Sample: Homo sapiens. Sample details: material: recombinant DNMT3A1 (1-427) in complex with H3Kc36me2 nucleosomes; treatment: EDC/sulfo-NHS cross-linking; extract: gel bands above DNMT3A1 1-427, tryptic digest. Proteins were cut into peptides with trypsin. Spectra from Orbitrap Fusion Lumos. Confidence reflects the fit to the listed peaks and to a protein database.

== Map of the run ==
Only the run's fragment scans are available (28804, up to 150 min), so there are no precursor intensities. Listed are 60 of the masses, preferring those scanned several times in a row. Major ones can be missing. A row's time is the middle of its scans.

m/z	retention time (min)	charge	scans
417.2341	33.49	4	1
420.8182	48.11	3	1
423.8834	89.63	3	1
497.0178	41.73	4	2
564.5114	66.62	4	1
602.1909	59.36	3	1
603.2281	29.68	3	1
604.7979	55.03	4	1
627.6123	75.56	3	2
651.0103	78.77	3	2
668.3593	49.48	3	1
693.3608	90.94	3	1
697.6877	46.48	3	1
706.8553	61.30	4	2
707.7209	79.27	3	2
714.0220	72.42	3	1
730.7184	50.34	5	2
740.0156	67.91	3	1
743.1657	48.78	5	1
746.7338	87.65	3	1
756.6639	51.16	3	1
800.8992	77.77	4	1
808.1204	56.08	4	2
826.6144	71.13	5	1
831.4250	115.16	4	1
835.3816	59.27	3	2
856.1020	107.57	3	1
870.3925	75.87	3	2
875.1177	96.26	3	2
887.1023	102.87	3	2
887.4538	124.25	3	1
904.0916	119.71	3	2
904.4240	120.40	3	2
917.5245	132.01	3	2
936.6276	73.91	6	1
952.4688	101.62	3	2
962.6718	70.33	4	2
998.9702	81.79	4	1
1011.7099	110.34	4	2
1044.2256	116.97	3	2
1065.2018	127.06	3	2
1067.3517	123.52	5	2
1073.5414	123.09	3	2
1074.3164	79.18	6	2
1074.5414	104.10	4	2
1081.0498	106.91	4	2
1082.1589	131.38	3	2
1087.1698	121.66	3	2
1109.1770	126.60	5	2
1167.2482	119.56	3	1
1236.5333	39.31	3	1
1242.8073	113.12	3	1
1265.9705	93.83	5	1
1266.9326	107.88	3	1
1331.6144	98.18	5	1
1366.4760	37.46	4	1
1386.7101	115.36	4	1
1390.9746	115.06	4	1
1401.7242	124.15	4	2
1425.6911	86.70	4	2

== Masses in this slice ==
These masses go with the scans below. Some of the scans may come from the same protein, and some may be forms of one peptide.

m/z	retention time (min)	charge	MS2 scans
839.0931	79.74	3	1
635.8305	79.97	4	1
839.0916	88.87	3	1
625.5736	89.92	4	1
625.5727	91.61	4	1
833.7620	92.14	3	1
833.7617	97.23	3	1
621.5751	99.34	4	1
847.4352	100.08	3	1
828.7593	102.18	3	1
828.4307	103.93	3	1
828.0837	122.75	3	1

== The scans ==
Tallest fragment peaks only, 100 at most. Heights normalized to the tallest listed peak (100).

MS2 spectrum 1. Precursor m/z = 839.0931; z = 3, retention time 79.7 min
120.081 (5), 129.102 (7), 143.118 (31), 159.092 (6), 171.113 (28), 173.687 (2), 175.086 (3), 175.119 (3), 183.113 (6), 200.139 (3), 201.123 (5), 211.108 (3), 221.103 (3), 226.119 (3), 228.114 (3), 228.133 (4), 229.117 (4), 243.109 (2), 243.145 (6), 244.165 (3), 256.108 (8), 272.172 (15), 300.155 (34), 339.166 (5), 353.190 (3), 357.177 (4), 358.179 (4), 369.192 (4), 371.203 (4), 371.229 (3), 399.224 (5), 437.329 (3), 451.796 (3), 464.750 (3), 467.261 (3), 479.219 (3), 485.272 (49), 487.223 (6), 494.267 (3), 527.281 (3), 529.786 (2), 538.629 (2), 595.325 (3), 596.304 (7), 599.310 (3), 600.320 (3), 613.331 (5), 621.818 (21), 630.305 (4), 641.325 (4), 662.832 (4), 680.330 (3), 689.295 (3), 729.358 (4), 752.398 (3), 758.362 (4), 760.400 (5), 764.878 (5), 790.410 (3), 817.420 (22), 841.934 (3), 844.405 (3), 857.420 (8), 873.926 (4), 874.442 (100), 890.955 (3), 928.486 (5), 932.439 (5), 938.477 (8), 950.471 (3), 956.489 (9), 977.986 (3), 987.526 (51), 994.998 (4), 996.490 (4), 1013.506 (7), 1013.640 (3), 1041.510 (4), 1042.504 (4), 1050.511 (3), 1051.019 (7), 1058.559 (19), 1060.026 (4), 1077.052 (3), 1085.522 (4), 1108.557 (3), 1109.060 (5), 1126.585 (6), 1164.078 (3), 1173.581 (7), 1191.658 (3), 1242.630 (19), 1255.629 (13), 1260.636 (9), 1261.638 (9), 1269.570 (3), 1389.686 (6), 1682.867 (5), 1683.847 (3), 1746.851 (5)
Assignment: AVEVQNKPM[+15.9949]IEW[+15.9949]ALGGFQPSGPK - 85%; alternatively anything else - 15%
Protein: DNA (cytosine-5)-methyltransferase 3A (DNMT3A, Q9Y6K1)
Peak labels: 120.081 (imm F); 129.102 (y1-H2O); 143.118 (a2); 159.092 (imm W); 171.113 (b2); 200.139 (int VQ-CO); 201.123 (int VE-CO); 211.108 (int VE-H2O); 226.119 (int QP); 228.133 (int VQ); 229.117 (int VE); 243.109 (int QN); 243.145 (int NK); 244.165 (y2); 300.155 (b3); 339.166 (int PSGP); 357.177 (int EVQ); 358.179 (int PM[+15.9949]I); 371.203 (int QNK); 371.229 (a4); 399.224 (b4); 467.261 (y5-H2O); 485.272 (y5); 487.223 (int PM[+15.9949]IE); 494.267 (y10^2+); 527.281 (b5); 529.786 (y11^2+); 595.325 (y6-H2O); 596.304 (y6-NH3); 613.331 (y6); 621.818 (y12-H2O^2+); 641.325 (b6); 689.295 (int PM[+15.9949]IEW[+15.9949]); 729.358 (b12^2+); 752.398 (b7-NH3); 760.400 (y7); 764.878 (b13^2+); 817.420 (y8); 841.934 (y16-CH4SO^2+); 857.420 (y9-NH3); 873.926 (y16^2+); 874.442 (y9); 987.526 (y10); 994.998 (y18^2+); 996.490 (b9-NH3); 1013.506 (b9); 1050.511 (y19-NH3^2+); 1051.019 (y19-NH3^2+ iso1); 1058.559 (y11); 1108.557 (y20^2+); 1109.060 (y20^2+ iso1); 1126.585 (b10); 1164.078 (y21-H2O^2+); 1242.630 (y12-H2O); 1255.629 (b11); 1260.636 (y12); 1261.638 (y12 iso1); 1389.686 (y13); 1746.851 (y16)

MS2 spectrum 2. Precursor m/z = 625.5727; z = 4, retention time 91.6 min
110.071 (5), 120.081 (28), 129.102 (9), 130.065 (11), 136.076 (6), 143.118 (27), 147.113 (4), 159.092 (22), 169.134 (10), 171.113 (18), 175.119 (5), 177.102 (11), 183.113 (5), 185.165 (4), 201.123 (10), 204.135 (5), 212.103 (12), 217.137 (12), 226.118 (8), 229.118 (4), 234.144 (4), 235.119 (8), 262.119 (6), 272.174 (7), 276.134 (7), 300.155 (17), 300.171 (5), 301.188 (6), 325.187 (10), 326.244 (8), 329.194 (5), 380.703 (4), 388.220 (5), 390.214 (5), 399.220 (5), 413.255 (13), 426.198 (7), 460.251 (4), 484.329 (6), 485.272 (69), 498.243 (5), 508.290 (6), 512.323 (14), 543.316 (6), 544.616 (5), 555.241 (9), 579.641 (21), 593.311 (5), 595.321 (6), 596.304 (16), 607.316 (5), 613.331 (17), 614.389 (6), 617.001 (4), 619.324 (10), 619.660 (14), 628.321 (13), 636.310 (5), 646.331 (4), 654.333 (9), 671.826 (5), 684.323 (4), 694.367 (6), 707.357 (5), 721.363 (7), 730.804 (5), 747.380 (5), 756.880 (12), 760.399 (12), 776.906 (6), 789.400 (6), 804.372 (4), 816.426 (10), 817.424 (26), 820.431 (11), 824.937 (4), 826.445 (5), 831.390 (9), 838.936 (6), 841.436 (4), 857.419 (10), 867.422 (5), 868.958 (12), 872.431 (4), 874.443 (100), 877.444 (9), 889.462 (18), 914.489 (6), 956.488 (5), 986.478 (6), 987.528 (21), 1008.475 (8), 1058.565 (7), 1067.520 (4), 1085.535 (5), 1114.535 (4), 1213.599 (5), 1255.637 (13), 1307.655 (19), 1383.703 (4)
Against scan 1, the neutral mass is about 16.00 Da lighter. Shared peaks include that scan's b11, y5, y6, y7, y8, y9, y10 and y11. Moved by the same mass, divided by the ion's charge: that scan's b12^2+ to 721.363, b13^2+ to 756.880.
Assignment: AVEVQNKPM[+15.9949]IEWALGGFQPSGPK - 98%
Protein: DNA (cytosine-5)-methyltransferase 3A (DNMT3A, Q9Y6K1)
Peak labels: 120.081 (imm F); 129.102 (y1-H2O); 143.118 (a2); 147.113 (y1); 159.092 (imm W); 171.113 (b2); 201.123 (int VE-CO); 226.118 (int QP); 229.118 (int VE); 262.119 (int GGF); 276.134 (int FQ); 300.155 (b3); 301.188 (y3); 380.703 (y7^2+); 388.220 (y4); 399.220 (b4); 485.272 (y5); 595.321 (y6-H2O); 596.304 (y6-NH3); 613.331 (y6); 628.321 (b11^2+); 721.363 (b12^2+); 756.880 (b13^2+); 760.399 (y7); 817.424 (y8); 857.419 (y9-NH3); 874.443 (y9); 987.528 (y10); 1058.565 (y11); 1255.637 (b11)

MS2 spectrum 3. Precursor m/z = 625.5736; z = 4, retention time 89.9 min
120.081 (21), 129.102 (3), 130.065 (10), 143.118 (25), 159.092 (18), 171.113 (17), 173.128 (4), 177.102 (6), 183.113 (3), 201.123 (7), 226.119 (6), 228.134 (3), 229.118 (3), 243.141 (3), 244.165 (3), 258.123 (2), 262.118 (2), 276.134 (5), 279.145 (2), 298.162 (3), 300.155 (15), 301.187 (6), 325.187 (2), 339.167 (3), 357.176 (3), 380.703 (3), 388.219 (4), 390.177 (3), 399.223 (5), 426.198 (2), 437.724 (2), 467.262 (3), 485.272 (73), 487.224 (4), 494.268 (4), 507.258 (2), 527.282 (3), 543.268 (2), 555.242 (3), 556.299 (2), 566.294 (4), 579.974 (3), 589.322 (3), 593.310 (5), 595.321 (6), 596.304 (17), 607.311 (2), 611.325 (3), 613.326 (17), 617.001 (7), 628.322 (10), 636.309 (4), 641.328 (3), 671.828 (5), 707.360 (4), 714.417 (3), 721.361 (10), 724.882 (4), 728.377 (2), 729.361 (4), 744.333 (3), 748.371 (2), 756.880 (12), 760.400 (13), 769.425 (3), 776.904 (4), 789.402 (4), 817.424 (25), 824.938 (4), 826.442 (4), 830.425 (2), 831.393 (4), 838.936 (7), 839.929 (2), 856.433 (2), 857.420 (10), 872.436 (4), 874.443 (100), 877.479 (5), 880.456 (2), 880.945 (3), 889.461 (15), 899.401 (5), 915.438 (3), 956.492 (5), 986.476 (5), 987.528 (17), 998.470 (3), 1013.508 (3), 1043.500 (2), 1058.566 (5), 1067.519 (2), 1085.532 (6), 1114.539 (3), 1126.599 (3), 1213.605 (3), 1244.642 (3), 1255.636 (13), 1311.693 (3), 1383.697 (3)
Same precursor as scan 2, but 2 min earlier. The peaks in common include that scan's y5, y6, y7, y7^2+, y8, y9, y10 and y11.
Assignment: AVEVQNKPM[+15.9949]IEWALGGFQPSGPK - 99%
Protein: DNA (cytosine-5)-methyltransferase 3A (DNMT3A, Q9Y6K1)
Peak labels: 120.081 (imm F); 129.102 (y1-H2O); 143.118 (a2); 159.092 (imm W); 171.113 (b2); 201.123 (int VE-CO); 226.119 (int QP); 228.134 (int VQ); 229.118 (int VE); 243.141 (y5^2+); 244.165 (y2); 258.123 (int WA); 262.118 (int GGF); 276.134 (int FQ); 298.162 (y6-H2O^2+); 300.155 (b3); 301.187 (y3); 339.167 (int PSGP); 357.176 (int EVQ); 380.703 (y7^2+); 388.219 (y4); 390.177 (int GGFQ); 399.223 (b4); 437.724 (y9^2+); 467.262 (y5-H2O); 485.272 (y5); 487.224 (int PM[+15.9949]IE); 494.268 (y10^2+); 507.258 (b9^2+); 527.282 (b5); 595.321 (y6-H2O); 596.304 (y6-NH3); 613.326 (y6); 628.322 (b11^2+); 641.328 (b6); 721.361 (b12^2+); 748.371 (b13-NH3^2+); 756.880 (b13^2+); 760.400 (y7); 769.425 (b7); 817.424 (y8); 856.433 (y9-H2O); 857.420 (y9-NH3); 874.443 (y9); 987.528 (y10); 1013.508 (b9); 1058.566 (y11); 1126.599 (b10); 1244.642 (y12); 1255.636 (b11)

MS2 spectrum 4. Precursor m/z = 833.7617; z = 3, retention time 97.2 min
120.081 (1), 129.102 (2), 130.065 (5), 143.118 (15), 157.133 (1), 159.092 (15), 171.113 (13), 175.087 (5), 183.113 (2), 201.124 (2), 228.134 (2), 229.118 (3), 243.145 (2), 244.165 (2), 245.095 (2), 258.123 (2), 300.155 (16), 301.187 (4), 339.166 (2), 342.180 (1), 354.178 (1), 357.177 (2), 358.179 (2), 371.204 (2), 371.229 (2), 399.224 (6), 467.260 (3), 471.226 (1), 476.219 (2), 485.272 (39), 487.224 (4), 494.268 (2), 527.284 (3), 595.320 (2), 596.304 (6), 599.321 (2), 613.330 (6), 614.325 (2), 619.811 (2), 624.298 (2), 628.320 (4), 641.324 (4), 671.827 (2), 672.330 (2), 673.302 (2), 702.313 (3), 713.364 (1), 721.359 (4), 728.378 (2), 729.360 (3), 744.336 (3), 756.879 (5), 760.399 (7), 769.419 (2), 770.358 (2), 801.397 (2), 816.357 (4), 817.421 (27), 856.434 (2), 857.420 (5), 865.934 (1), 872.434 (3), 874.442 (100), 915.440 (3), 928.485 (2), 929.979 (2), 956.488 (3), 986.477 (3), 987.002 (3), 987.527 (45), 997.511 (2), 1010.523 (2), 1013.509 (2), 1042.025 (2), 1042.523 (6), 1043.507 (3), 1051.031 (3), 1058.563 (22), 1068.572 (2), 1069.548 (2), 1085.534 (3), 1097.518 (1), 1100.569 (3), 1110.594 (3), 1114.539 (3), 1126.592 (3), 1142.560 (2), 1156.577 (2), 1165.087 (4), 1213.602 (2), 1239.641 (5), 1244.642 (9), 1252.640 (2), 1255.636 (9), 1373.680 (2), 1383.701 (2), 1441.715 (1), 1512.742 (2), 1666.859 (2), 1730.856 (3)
Same neutral mass as scan 2, at another charge, but 6 min later. Shared peaks include scan 2's y3, y5, y6, y7, y8, y9, y10 and y11.
Assignment: AVEVQNKPM[+15.9949]IEWALGGFQPSGPK - 99%
Protein: DNA (cytosine-5)-methyltransferase 3A (DNMT3A, Q9Y6K1)
Peak labels: 120.081 (imm F); 129.102 (y1-H2O); 143.118 (a2); 159.092 (imm W); 171.113 (b2); 201.124 (int VE-CO); 228.134 (int VQ); 229.118 (int VE); 243.145 (int NK); 244.165 (y2); 245.095 (int PM[+15.9949]); 258.123 (int WA); 300.155 (b3); 301.187 (y3); 339.166 (int PSGP); 342.180 (int VQN); 357.177 (int EVQ); 358.179 (int PM[+15.9949]I); 371.204 (int QNK); 371.229 (a4); 399.224 (b4); 467.260 (y5-H2O); 485.272 (y5); 487.224 (int PM[+15.9949]IE); 494.268 (y10^2+); 527.284 (b5); 595.320 (y6-H2O); 596.304 (y6-NH3); 613.330 (y6); 619.811 (b11-NH3^2+); 624.298 (b6-NH3); 628.320 (b11^2+); 641.324 (b6); 673.302 (int PM[+15.9949]IEW); 721.359 (b12^2+); 744.336 (int PM[+15.9949]IEWA); 756.879 (b13^2+); 760.399 (y7); 769.419 (b7); 817.421 (y8); 856.434 (y9-H2O); 857.420 (y9-NH3); 865.934 (y16^2+); 874.442 (y9); 929.979 (y17^2+); 987.002 (y18^2+); 987.527 (y10); 1013.509 (b9); 1042.025 (y19-H2O^2+); 1042.523 (y19-NH3^2+); 1051.031 (y19^2+); 1058.563 (y11); 1068.572 (y20-CH4SO^2+); 1100.569 (y20^2+); 1126.592 (b10); 1156.577 (y21-NH3^2+); 1165.087 (y21^2+); 1244.642 (y12); 1255.636 (b11); 1373.680 (y13); 1441.715 (b12); 1512.742 (b13); 1666.859 (y16-CH4SO); 1730.856 (y16)

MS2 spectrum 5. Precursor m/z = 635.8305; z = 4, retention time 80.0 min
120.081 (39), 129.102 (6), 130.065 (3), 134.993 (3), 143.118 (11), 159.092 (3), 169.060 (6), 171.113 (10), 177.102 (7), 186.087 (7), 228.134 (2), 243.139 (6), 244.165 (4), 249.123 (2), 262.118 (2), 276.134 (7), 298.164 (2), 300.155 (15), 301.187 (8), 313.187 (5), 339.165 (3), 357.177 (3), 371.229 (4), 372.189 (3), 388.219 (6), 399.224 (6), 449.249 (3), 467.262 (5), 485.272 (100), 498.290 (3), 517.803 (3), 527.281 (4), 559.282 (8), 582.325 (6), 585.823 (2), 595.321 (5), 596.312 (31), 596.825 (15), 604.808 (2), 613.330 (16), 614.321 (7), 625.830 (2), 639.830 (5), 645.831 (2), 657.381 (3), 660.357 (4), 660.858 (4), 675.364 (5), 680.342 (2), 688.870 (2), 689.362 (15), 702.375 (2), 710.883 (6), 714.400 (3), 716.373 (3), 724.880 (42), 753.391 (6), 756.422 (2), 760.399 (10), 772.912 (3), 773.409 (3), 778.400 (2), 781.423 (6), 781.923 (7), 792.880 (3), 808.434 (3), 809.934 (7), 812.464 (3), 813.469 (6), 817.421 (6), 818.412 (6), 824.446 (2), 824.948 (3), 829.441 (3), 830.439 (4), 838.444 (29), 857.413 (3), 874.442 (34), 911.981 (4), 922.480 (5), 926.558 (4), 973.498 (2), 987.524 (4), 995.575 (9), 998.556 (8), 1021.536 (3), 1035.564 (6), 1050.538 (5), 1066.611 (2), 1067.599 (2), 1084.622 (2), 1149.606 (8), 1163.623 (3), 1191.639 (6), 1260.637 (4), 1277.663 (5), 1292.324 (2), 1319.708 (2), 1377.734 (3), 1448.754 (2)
Assignment: unknown

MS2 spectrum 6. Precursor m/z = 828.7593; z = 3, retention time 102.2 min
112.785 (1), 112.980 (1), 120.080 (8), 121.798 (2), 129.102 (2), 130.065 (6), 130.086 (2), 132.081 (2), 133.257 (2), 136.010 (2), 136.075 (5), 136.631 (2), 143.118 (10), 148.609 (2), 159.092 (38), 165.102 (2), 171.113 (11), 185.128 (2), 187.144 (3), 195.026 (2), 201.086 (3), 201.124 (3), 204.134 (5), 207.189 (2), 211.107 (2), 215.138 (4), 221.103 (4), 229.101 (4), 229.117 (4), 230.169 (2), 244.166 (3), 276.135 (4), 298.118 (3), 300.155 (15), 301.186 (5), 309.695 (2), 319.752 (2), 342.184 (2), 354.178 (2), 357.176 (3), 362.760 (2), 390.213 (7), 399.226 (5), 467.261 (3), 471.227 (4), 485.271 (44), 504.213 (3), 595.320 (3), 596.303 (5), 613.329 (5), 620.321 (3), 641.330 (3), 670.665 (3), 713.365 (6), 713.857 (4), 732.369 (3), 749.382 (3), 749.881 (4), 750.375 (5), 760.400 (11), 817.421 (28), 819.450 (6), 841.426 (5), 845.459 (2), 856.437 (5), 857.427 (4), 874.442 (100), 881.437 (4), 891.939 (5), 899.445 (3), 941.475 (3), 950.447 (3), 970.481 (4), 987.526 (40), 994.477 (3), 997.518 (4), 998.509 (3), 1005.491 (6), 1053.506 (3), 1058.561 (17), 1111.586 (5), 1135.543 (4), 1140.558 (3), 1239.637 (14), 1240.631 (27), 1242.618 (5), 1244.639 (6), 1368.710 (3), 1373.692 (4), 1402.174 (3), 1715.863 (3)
Assignment: AVEVQN[+0.9840]KPMIEWALGGFQPSGPK - 40%; alternatively AVEVQ[+0.9840]NKPMIEWALGGFQPSGPK - 20%; alternatively AVEVQNKPMIEWALGGFQPSGPK isolated at M+1 - 5%; alternatively anything else - 35%
Protein: DNA (cytosine-5)-methyltransferase 3A (DNMT3A, Q9Y6K1), if the peptide is right
Peak labels, assuming the first: 120.080 (imm F); 129.102 (y1-H2O); 130.086 (y1-NH3); 143.118 (a2); 159.092 (imm W); 171.113 (b2); 185.128 (int AL); 201.124 (int VE-CO); 211.107 (int VE-H2O); 229.101 (int PM); 229.117 (int VE); 244.166 (y2); 276.135 (int FQ); 300.155 (b3); 301.186 (y3); 342.184 (int PMI); 357.176 (int EVQ); 399.226 (b4); 467.261 (y5-H2O); 471.227 (int PMIE); 485.271 (y5); 595.320 (y6-H2O); 596.303 (y6-NH3); 613.329 (y6); 713.857 (b12^2+); 749.382 (b13^2+); 749.881 (b13^2+ iso1); 760.400 (y7); 817.421 (y8); 856.437 (y9-H2O); 857.427 (y9-NH3); 874.442 (y9); 987.526 (y10); 998.509 (b9); 1058.561 (y11); 1111.586 (b10); 1240.631 (b11); 1244.639 (y12); 1373.692 (y13)

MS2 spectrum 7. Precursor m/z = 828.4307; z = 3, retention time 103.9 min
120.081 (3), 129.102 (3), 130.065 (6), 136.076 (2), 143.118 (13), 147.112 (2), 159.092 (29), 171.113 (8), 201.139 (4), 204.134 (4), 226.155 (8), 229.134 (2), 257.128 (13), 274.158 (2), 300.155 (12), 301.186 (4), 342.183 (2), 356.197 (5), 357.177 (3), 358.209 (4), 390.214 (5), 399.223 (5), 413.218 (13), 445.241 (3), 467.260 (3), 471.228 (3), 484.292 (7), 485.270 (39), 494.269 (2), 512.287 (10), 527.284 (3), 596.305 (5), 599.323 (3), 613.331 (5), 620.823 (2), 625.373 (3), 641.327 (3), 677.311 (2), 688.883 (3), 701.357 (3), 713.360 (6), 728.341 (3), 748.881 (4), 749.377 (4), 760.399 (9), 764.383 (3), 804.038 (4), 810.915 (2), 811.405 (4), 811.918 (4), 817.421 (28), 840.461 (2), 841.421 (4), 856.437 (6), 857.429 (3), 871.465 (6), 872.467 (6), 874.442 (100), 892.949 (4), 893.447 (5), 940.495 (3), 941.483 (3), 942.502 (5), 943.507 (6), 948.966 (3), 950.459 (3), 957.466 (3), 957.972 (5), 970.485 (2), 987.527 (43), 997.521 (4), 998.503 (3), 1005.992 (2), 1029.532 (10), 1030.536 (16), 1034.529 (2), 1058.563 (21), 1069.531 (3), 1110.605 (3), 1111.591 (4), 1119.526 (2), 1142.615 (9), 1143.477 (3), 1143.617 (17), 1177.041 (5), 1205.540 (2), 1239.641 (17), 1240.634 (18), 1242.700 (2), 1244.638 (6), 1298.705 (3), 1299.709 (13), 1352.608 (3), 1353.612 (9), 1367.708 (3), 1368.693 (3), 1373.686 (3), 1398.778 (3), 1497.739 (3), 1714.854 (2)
Against scan 2, this peptide measures about 15.99 Da lighter. Shared peaks include scan 2's y3, y5, y6, y7, y8, y9, y10 and y11. Shifted by that mass, divided by the ion's charge: that scan's b11 to 1239.641, b12^2+ to 713.360, b13^2+ to 748.881.
Assignment: AVEVQNKPMIEWALGGFQPSGPK - 99%
Protein: DNA (cytosine-5)-methyltransferase 3A (DNMT3A, Q9Y6K1)
Peak labels: 120.081 (imm F); 129.102 (y1-H2O); 143.118 (a2); 147.112 (y1); 159.092 (imm W); 171.113 (b2); 226.155 (y2-H2O); 300.155 (b3); 301.186 (y3); 342.183 (int PMI); 357.177 (int EVQ); 399.223 (b4); 467.260 (y5-H2O); 471.228 (int PMIE); 485.270 (y5); 494.269 (y10^2+); 527.284 (b5); 596.305 (y6-NH3); 613.331 (y6); 641.327 (b6); 713.360 (b12^2+); 728.341 (int PMIEWA); 748.881 (b13^2+); 749.377 (b13^2+ iso1); 760.399 (y7); 817.421 (y8); 856.437 (y9-H2O); 874.442 (y9); 987.527 (y10); 997.521 (b9); 1034.529 (y19-NH3^2+); 1058.563 (y11); 1110.605 (b10); 1239.641 (b11); 1240.634 (b11 iso1); 1244.638 (y12); 1373.686 (y13); 1714.854 (y16)

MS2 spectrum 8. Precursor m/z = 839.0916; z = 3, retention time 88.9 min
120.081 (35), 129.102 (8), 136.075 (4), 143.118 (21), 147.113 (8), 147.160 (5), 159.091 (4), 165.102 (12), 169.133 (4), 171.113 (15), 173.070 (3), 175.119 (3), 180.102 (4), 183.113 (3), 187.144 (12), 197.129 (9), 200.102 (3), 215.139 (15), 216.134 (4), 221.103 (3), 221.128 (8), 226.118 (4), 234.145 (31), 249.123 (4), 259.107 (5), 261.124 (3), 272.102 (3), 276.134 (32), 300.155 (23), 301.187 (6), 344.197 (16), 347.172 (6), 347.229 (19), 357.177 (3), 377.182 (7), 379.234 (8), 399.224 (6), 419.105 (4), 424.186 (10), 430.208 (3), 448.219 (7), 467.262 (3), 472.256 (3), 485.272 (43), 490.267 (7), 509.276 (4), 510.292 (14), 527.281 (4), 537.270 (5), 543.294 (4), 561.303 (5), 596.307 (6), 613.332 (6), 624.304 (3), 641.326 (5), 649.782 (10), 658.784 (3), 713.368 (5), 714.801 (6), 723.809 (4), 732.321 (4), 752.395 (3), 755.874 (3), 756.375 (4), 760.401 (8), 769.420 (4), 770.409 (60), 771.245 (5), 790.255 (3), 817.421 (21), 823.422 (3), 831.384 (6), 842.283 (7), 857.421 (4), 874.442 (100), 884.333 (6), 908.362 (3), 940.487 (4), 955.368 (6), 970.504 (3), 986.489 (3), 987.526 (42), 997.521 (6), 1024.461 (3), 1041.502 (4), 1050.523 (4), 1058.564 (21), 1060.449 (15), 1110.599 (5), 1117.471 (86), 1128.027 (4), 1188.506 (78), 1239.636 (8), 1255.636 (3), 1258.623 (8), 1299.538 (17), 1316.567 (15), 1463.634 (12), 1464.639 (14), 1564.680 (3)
Same precursor as scan 1, but 9 min later. Recurring here: scan 1's b11, y5, y6, y7, y8, y9, y10 and y11.
Assignment: AVEVQNKPM[+15.9949]IEW[+15.9949]ALGGFQPSGPK - 70%; alternatively anything else - 30%
Protein: DNA (cytosine-5)-methyltransferase 3A (DNMT3A, Q9Y6K1), if the peptide is right
Peak labels: 120.081 (imm F); 129.102 (y1-H2O); 143.118 (a2); 147.113 (y1); 159.091 (imm W); 171.113 (b2); 300.155 (b3); 301.187 (y3); 357.177 (int EVQ); 399.224 (b4); 430.208 (int GFQP); 467.262 (y5-H2O); 485.272 (y5); 509.276 (b5-H2O); 527.281 (b5); 596.307 (y6-NH3); 613.332 (y6); 624.304 (b6-NH3); 641.326 (b6); 752.395 (b7-NH3); 755.874 (b13-H2O^2+); 756.375 (b13-H2O^2+ iso1); 760.401 (y7); 769.420 (b7); 817.421 (y8); 857.421 (y9-NH3); 874.442 (y9); 970.504 (y10-NH3); 986.489 (y18-NH3^2+); 987.526 (y10); 1050.523 (y19-NH3^2+); 1058.564 (y11); 1255.636 (b11)

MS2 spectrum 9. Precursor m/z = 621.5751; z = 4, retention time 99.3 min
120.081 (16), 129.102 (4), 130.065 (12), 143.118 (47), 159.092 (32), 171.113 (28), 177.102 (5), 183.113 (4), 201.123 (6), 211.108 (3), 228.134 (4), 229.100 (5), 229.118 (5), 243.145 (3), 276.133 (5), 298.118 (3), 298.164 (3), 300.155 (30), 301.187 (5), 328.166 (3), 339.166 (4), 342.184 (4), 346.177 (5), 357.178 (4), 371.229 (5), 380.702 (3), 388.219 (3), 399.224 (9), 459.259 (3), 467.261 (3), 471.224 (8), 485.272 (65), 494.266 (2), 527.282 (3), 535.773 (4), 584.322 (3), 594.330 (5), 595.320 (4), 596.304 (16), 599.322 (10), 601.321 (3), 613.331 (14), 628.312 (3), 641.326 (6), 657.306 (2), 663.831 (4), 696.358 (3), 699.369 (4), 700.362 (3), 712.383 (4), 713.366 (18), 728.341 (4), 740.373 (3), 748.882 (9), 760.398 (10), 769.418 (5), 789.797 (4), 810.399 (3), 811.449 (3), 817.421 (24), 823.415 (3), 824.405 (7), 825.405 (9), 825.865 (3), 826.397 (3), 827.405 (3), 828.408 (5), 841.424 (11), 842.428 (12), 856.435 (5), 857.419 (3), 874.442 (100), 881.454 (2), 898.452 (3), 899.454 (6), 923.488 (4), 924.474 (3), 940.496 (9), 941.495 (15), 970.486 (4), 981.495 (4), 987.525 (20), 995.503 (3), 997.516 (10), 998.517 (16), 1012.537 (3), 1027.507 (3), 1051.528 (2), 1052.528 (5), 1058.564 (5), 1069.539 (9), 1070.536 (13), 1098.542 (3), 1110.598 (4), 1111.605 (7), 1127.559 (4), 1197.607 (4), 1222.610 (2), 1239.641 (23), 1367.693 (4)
Same neutral mass as scan 7, in a different charge state, but 5 min earlier. Shared peaks include scan 7's y5, y6, y7, y8, y9, y10, y10^2+ and y11.
Assignment: AVEVQNKPMIEWALGGFQPSGPK - 99%
Protein: DNA (cytosine-5)-methyltransferase 3A (DNMT3A, Q9Y6K1)
Peak labels: 120.081 (imm F); 129.102 (y1-H2O); 143.118 (a2); 159.092 (imm W); 171.113 (b2); 201.123 (int VE-CO); 211.108 (int VE-H2O); 228.134 (int VQ); 229.100 (int PM); 229.118 (int VE); 243.145 (int NK); 276.133 (int FQ); 298.164 (y6-H2O^2+); 300.155 (b3); 301.187 (y3); 339.166 (int PSGP); 342.184 (int PMI); 357.178 (int EVQ); 371.229 (a4); 380.702 (y7^2+); 388.219 (y4); 399.224 (b4); 467.261 (y5-H2O); 471.224 (int PMIE); 485.272 (y5); 494.266 (y10^2+); 527.282 (b5); 595.320 (y6-H2O); 596.304 (y6-NH3); 613.331 (y6); 641.326 (b6); 657.306 (int PMIEW); 713.366 (b12^2+); 728.341 (int PMIEWA); 740.373 (b13-NH3^2+); 748.882 (b13^2+); 760.398 (y7); 769.418 (b7); 817.421 (y8); 856.435 (y9-H2O); 857.419 (y9-NH3); 874.442 (y9); 987.525 (y10); 997.516 (b9); 1058.564 (y11); 1110.598 (b10); 1197.607 (y22-H2O^2+); 1222.610 (b11-NH3); 1239.641 (b11)

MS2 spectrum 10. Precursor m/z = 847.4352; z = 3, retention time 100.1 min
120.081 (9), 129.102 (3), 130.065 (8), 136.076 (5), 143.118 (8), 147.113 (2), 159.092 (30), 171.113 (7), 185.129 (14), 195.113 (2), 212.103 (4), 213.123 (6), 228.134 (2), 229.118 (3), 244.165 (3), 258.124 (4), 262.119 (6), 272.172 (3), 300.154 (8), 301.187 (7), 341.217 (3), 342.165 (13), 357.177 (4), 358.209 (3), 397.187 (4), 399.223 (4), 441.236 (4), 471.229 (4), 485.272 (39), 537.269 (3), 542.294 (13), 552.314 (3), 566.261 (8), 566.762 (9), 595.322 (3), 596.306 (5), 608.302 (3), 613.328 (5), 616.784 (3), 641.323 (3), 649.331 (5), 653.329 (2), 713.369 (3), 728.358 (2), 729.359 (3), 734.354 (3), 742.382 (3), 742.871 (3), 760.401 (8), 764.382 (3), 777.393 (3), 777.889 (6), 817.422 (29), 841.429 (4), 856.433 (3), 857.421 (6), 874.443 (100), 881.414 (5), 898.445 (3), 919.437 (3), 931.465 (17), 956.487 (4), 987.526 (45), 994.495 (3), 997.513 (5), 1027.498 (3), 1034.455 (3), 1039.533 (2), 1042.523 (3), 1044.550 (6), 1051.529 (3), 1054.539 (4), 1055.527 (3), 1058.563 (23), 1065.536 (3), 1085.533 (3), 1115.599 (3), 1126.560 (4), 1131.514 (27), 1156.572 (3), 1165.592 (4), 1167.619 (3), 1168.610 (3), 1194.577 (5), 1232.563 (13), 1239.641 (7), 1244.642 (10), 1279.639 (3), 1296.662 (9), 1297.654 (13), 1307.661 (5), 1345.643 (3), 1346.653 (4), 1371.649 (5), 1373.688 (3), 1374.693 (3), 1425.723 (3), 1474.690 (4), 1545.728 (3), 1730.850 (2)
Relative to scan 9, the neutral mass is about 57.01 Da heavier. Shared peaks include scan 9's y3, y5, y6, y7, y8, y9, y10 and y11. Shifted by that mass, divided by the ion's charge: that scan's b9 to 1054.539, b10 to 1167.619, b11 to 1296.662, b13^2+ to 777.393.
Assignment: AVEVQNK[+57.0215]PMIEWALGGFQPSGPK - 55%; alternatively AVEVQNKPM[+57.0215]IEWALGGFQPSGPK - 15%; alternatively anything else - 30%
The fragments leave the site open.
Protein: DNA (cytosine-5)-methyltransferase 3A (DNMT3A, Q9Y6K1), if the peptide is right
Peak labels, assuming the first: 120.081 (imm F); 129.102 (y1-H2O); 143.118 (a2); 147.113 (y1); 159.092 (imm W); 171.113 (b2); 185.129 (int AL); 228.134 (int VQ); 229.118 (int VE); 244.165 (y2); 258.124 (int WA); 262.119 (int GGF); 300.154 (b3); 301.187 (y3); 357.177 (int EVQ); 399.223 (b4); 471.229 (int PMIE); 485.272 (y5); 595.322 (y6-H2O); 596.306 (y6-NH3); 613.328 (y6); 641.323 (b6); 742.382 (y7-H2O); 760.401 (y7); 777.393 (b13^2+); 817.422 (y8); 841.429 (parent-H2O^3+); 856.433 (y9-H2O); 857.421 (y9-NH3); 874.443 (y9); 987.526 (y10); 1054.539 (b9); 1058.563 (y11); 1167.619 (b10); 1244.642 (y12); 1279.639 (b11-NH3); 1296.662 (b11); 1373.688 (y13); 1374.693 (y13 iso1)

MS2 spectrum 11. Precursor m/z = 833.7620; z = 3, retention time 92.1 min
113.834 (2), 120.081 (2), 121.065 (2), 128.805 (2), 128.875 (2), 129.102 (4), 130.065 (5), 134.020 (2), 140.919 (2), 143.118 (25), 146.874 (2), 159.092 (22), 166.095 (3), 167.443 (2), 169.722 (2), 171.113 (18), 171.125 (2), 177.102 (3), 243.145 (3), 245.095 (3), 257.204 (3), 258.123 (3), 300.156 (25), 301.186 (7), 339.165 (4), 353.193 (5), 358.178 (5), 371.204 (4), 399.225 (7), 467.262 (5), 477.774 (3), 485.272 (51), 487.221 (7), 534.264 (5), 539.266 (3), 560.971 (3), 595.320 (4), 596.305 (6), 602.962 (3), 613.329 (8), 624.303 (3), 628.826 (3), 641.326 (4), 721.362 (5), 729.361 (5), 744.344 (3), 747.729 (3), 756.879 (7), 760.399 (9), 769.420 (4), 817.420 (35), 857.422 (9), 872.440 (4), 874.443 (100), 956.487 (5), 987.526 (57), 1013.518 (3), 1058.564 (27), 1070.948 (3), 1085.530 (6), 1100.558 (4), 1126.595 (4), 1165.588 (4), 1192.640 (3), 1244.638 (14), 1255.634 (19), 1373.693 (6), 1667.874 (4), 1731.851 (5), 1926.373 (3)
The same precursor as scan 4, but 5 min earlier. The peaks in common include scan 4's y7, y8, y9, y10, y11, y12, y13 and y20^2+.
Assignment: AVEVQNKPM[+15.9949]IEWALGGFQPSGPK - 98%
Protein: DNA (cytosine-5)-methyltransferase 3A (DNMT3A, Q9Y6K1)
Peak labels: 120.081 (imm F); 129.102 (y1-H2O); 143.118 (a2); 159.092 (imm W); 171.113 (b2); 243.145 (int NK); 245.095 (int PM[+15.9949]); 258.123 (int WA); 300.156 (b3); 301.186 (y3); 339.165 (int PSGP); 358.178 (int PM[+15.9949]I); 371.204 (int QNK); 399.225 (b4); 467.262 (y5-H2O); 485.272 (y5); 487.221 (int PM[+15.9949]IE); 595.320 (y6-H2O); 596.305 (y6-NH3); 613.329 (y6); 624.303 (b6-NH3); 641.326 (b6); 721.362 (b12^2+); 744.344 (int PM[+15.9949]IEWA); 756.879 (b13^2+); 760.399 (y7); 769.420 (b7); 817.420 (y8); 857.422 (y9-NH3); 874.443 (y9); 987.526 (y10); 1013.518 (b9); 1058.564 (y11); 1100.558 (y20^2+); 1126.595 (b10); 1244.638 (y12); 1255.634 (b11); 1373.693 (y13)

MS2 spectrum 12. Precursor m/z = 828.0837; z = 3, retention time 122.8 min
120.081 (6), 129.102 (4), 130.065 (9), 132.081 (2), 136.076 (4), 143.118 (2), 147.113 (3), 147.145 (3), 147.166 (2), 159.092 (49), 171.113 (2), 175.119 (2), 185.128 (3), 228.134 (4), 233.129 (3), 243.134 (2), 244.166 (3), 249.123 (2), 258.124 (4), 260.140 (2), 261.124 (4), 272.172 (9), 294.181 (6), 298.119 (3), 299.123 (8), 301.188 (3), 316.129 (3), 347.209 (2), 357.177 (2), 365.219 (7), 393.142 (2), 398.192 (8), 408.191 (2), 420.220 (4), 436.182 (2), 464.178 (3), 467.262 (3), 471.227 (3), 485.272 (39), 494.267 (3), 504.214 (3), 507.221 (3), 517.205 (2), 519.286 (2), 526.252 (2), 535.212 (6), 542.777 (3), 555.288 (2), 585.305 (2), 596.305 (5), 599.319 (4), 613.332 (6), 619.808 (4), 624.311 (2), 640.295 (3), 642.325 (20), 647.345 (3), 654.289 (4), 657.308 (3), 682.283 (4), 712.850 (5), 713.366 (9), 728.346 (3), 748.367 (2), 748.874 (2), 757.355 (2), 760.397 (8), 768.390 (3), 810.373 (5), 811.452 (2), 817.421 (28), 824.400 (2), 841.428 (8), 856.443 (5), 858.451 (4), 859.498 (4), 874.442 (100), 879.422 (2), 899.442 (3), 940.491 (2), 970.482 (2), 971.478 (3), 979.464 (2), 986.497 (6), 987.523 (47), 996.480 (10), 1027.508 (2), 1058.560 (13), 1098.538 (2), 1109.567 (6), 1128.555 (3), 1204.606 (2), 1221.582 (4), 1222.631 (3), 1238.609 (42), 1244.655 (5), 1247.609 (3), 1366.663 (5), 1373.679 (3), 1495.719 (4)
Assignment: AVEVQN[-17.0265]KPM[+15.9949]IEWALGGFQPSGPK - 45%; alternatively AVEVQ[-17.0265]NKPM[+15.9949]IEWALGGFQPSGPK - 30%; alternatively anything else - 25%
The fragments leave the site open.
Protein: DNA (cytosine-5)-methyltransferase 3A (DNMT3A, Q9Y6K1), if the peptide is right
Peak labels, assuming the first: 120.081 (imm F); 129.102 (y1-H2O); 143.118 (a2); 147.113 (y1); 159.092 (imm W); 171.113 (b2); 185.128 (int AL); 228.134 (int VQ); 243.134 (int IE); 244.166 (y2); 258.124 (int WA); 298.119 (int EW-H2O); 301.188 (y3); 316.129 (int EW); 357.177 (int EVQ); 467.262 (y5-H2O); 485.272 (y5); 494.267 (y10^2+); 555.288 (b10^2+); 596.305 (y6-NH3); 613.332 (y6); 619.808 (b11^2+); 712.850 (b12^2+); 748.367 (b13^2+); 748.874 (b13^2+ iso1); 760.397 (y7); 817.421 (y8); 874.442 (y9); 979.464 (b9-NH3); 987.523 (y10); 996.480 (b9); 1058.560 (y11); 1109.567 (b10); 1221.582 (b11-NH3); 1238.609 (b11); 1373.679 (y13); 1495.719 (b13)

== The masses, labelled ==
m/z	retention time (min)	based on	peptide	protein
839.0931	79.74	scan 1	AVEVQNKPM[+15.9949]IEW[+15.9949]ALGGFQPSGPK	DNMT3A
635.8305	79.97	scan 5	no label	-
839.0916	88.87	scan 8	AVEVQNKPM[+15.9949]IEW[+15.9949]ALGGFQPSGPK (uncertain)	DNMT3A, if the peptide is right
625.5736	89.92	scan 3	AVEVQNKPM[+15.9949]IEWALGGFQPSGPK	DNMT3A
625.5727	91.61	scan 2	AVEVQNKPM[+15.9949]IEWALGGFQPSGPK	DNMT3A
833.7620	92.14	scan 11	AVEVQNKPM[+15.9949]IEWALGGFQPSGPK	DNMT3A
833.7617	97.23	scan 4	AVEVQNKPM[+15.9949]IEWALGGFQPSGPK	DNMT3A
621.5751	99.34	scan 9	AVEVQNKPMIEWALGGFQPSGPK	DNMT3A
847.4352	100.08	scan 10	AVEVQNK[+57.0215]PMIEWALGGFQPSGPK (uncertain)	DNMT3A, if the peptide is right
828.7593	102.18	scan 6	AVEVQN[+0.9840]KPMIEWALGGFQPSGPK (only a guess)	DNMT3A, if the peptide is right
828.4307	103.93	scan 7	AVEVQNKPMIEWALGGFQPSGPK	DNMT3A
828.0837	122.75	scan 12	AVEVQN[-17.0265]KPM[+15.9949]IEWALGGFQPSGPK (only a guess)	DNMT3A, if the peptide is right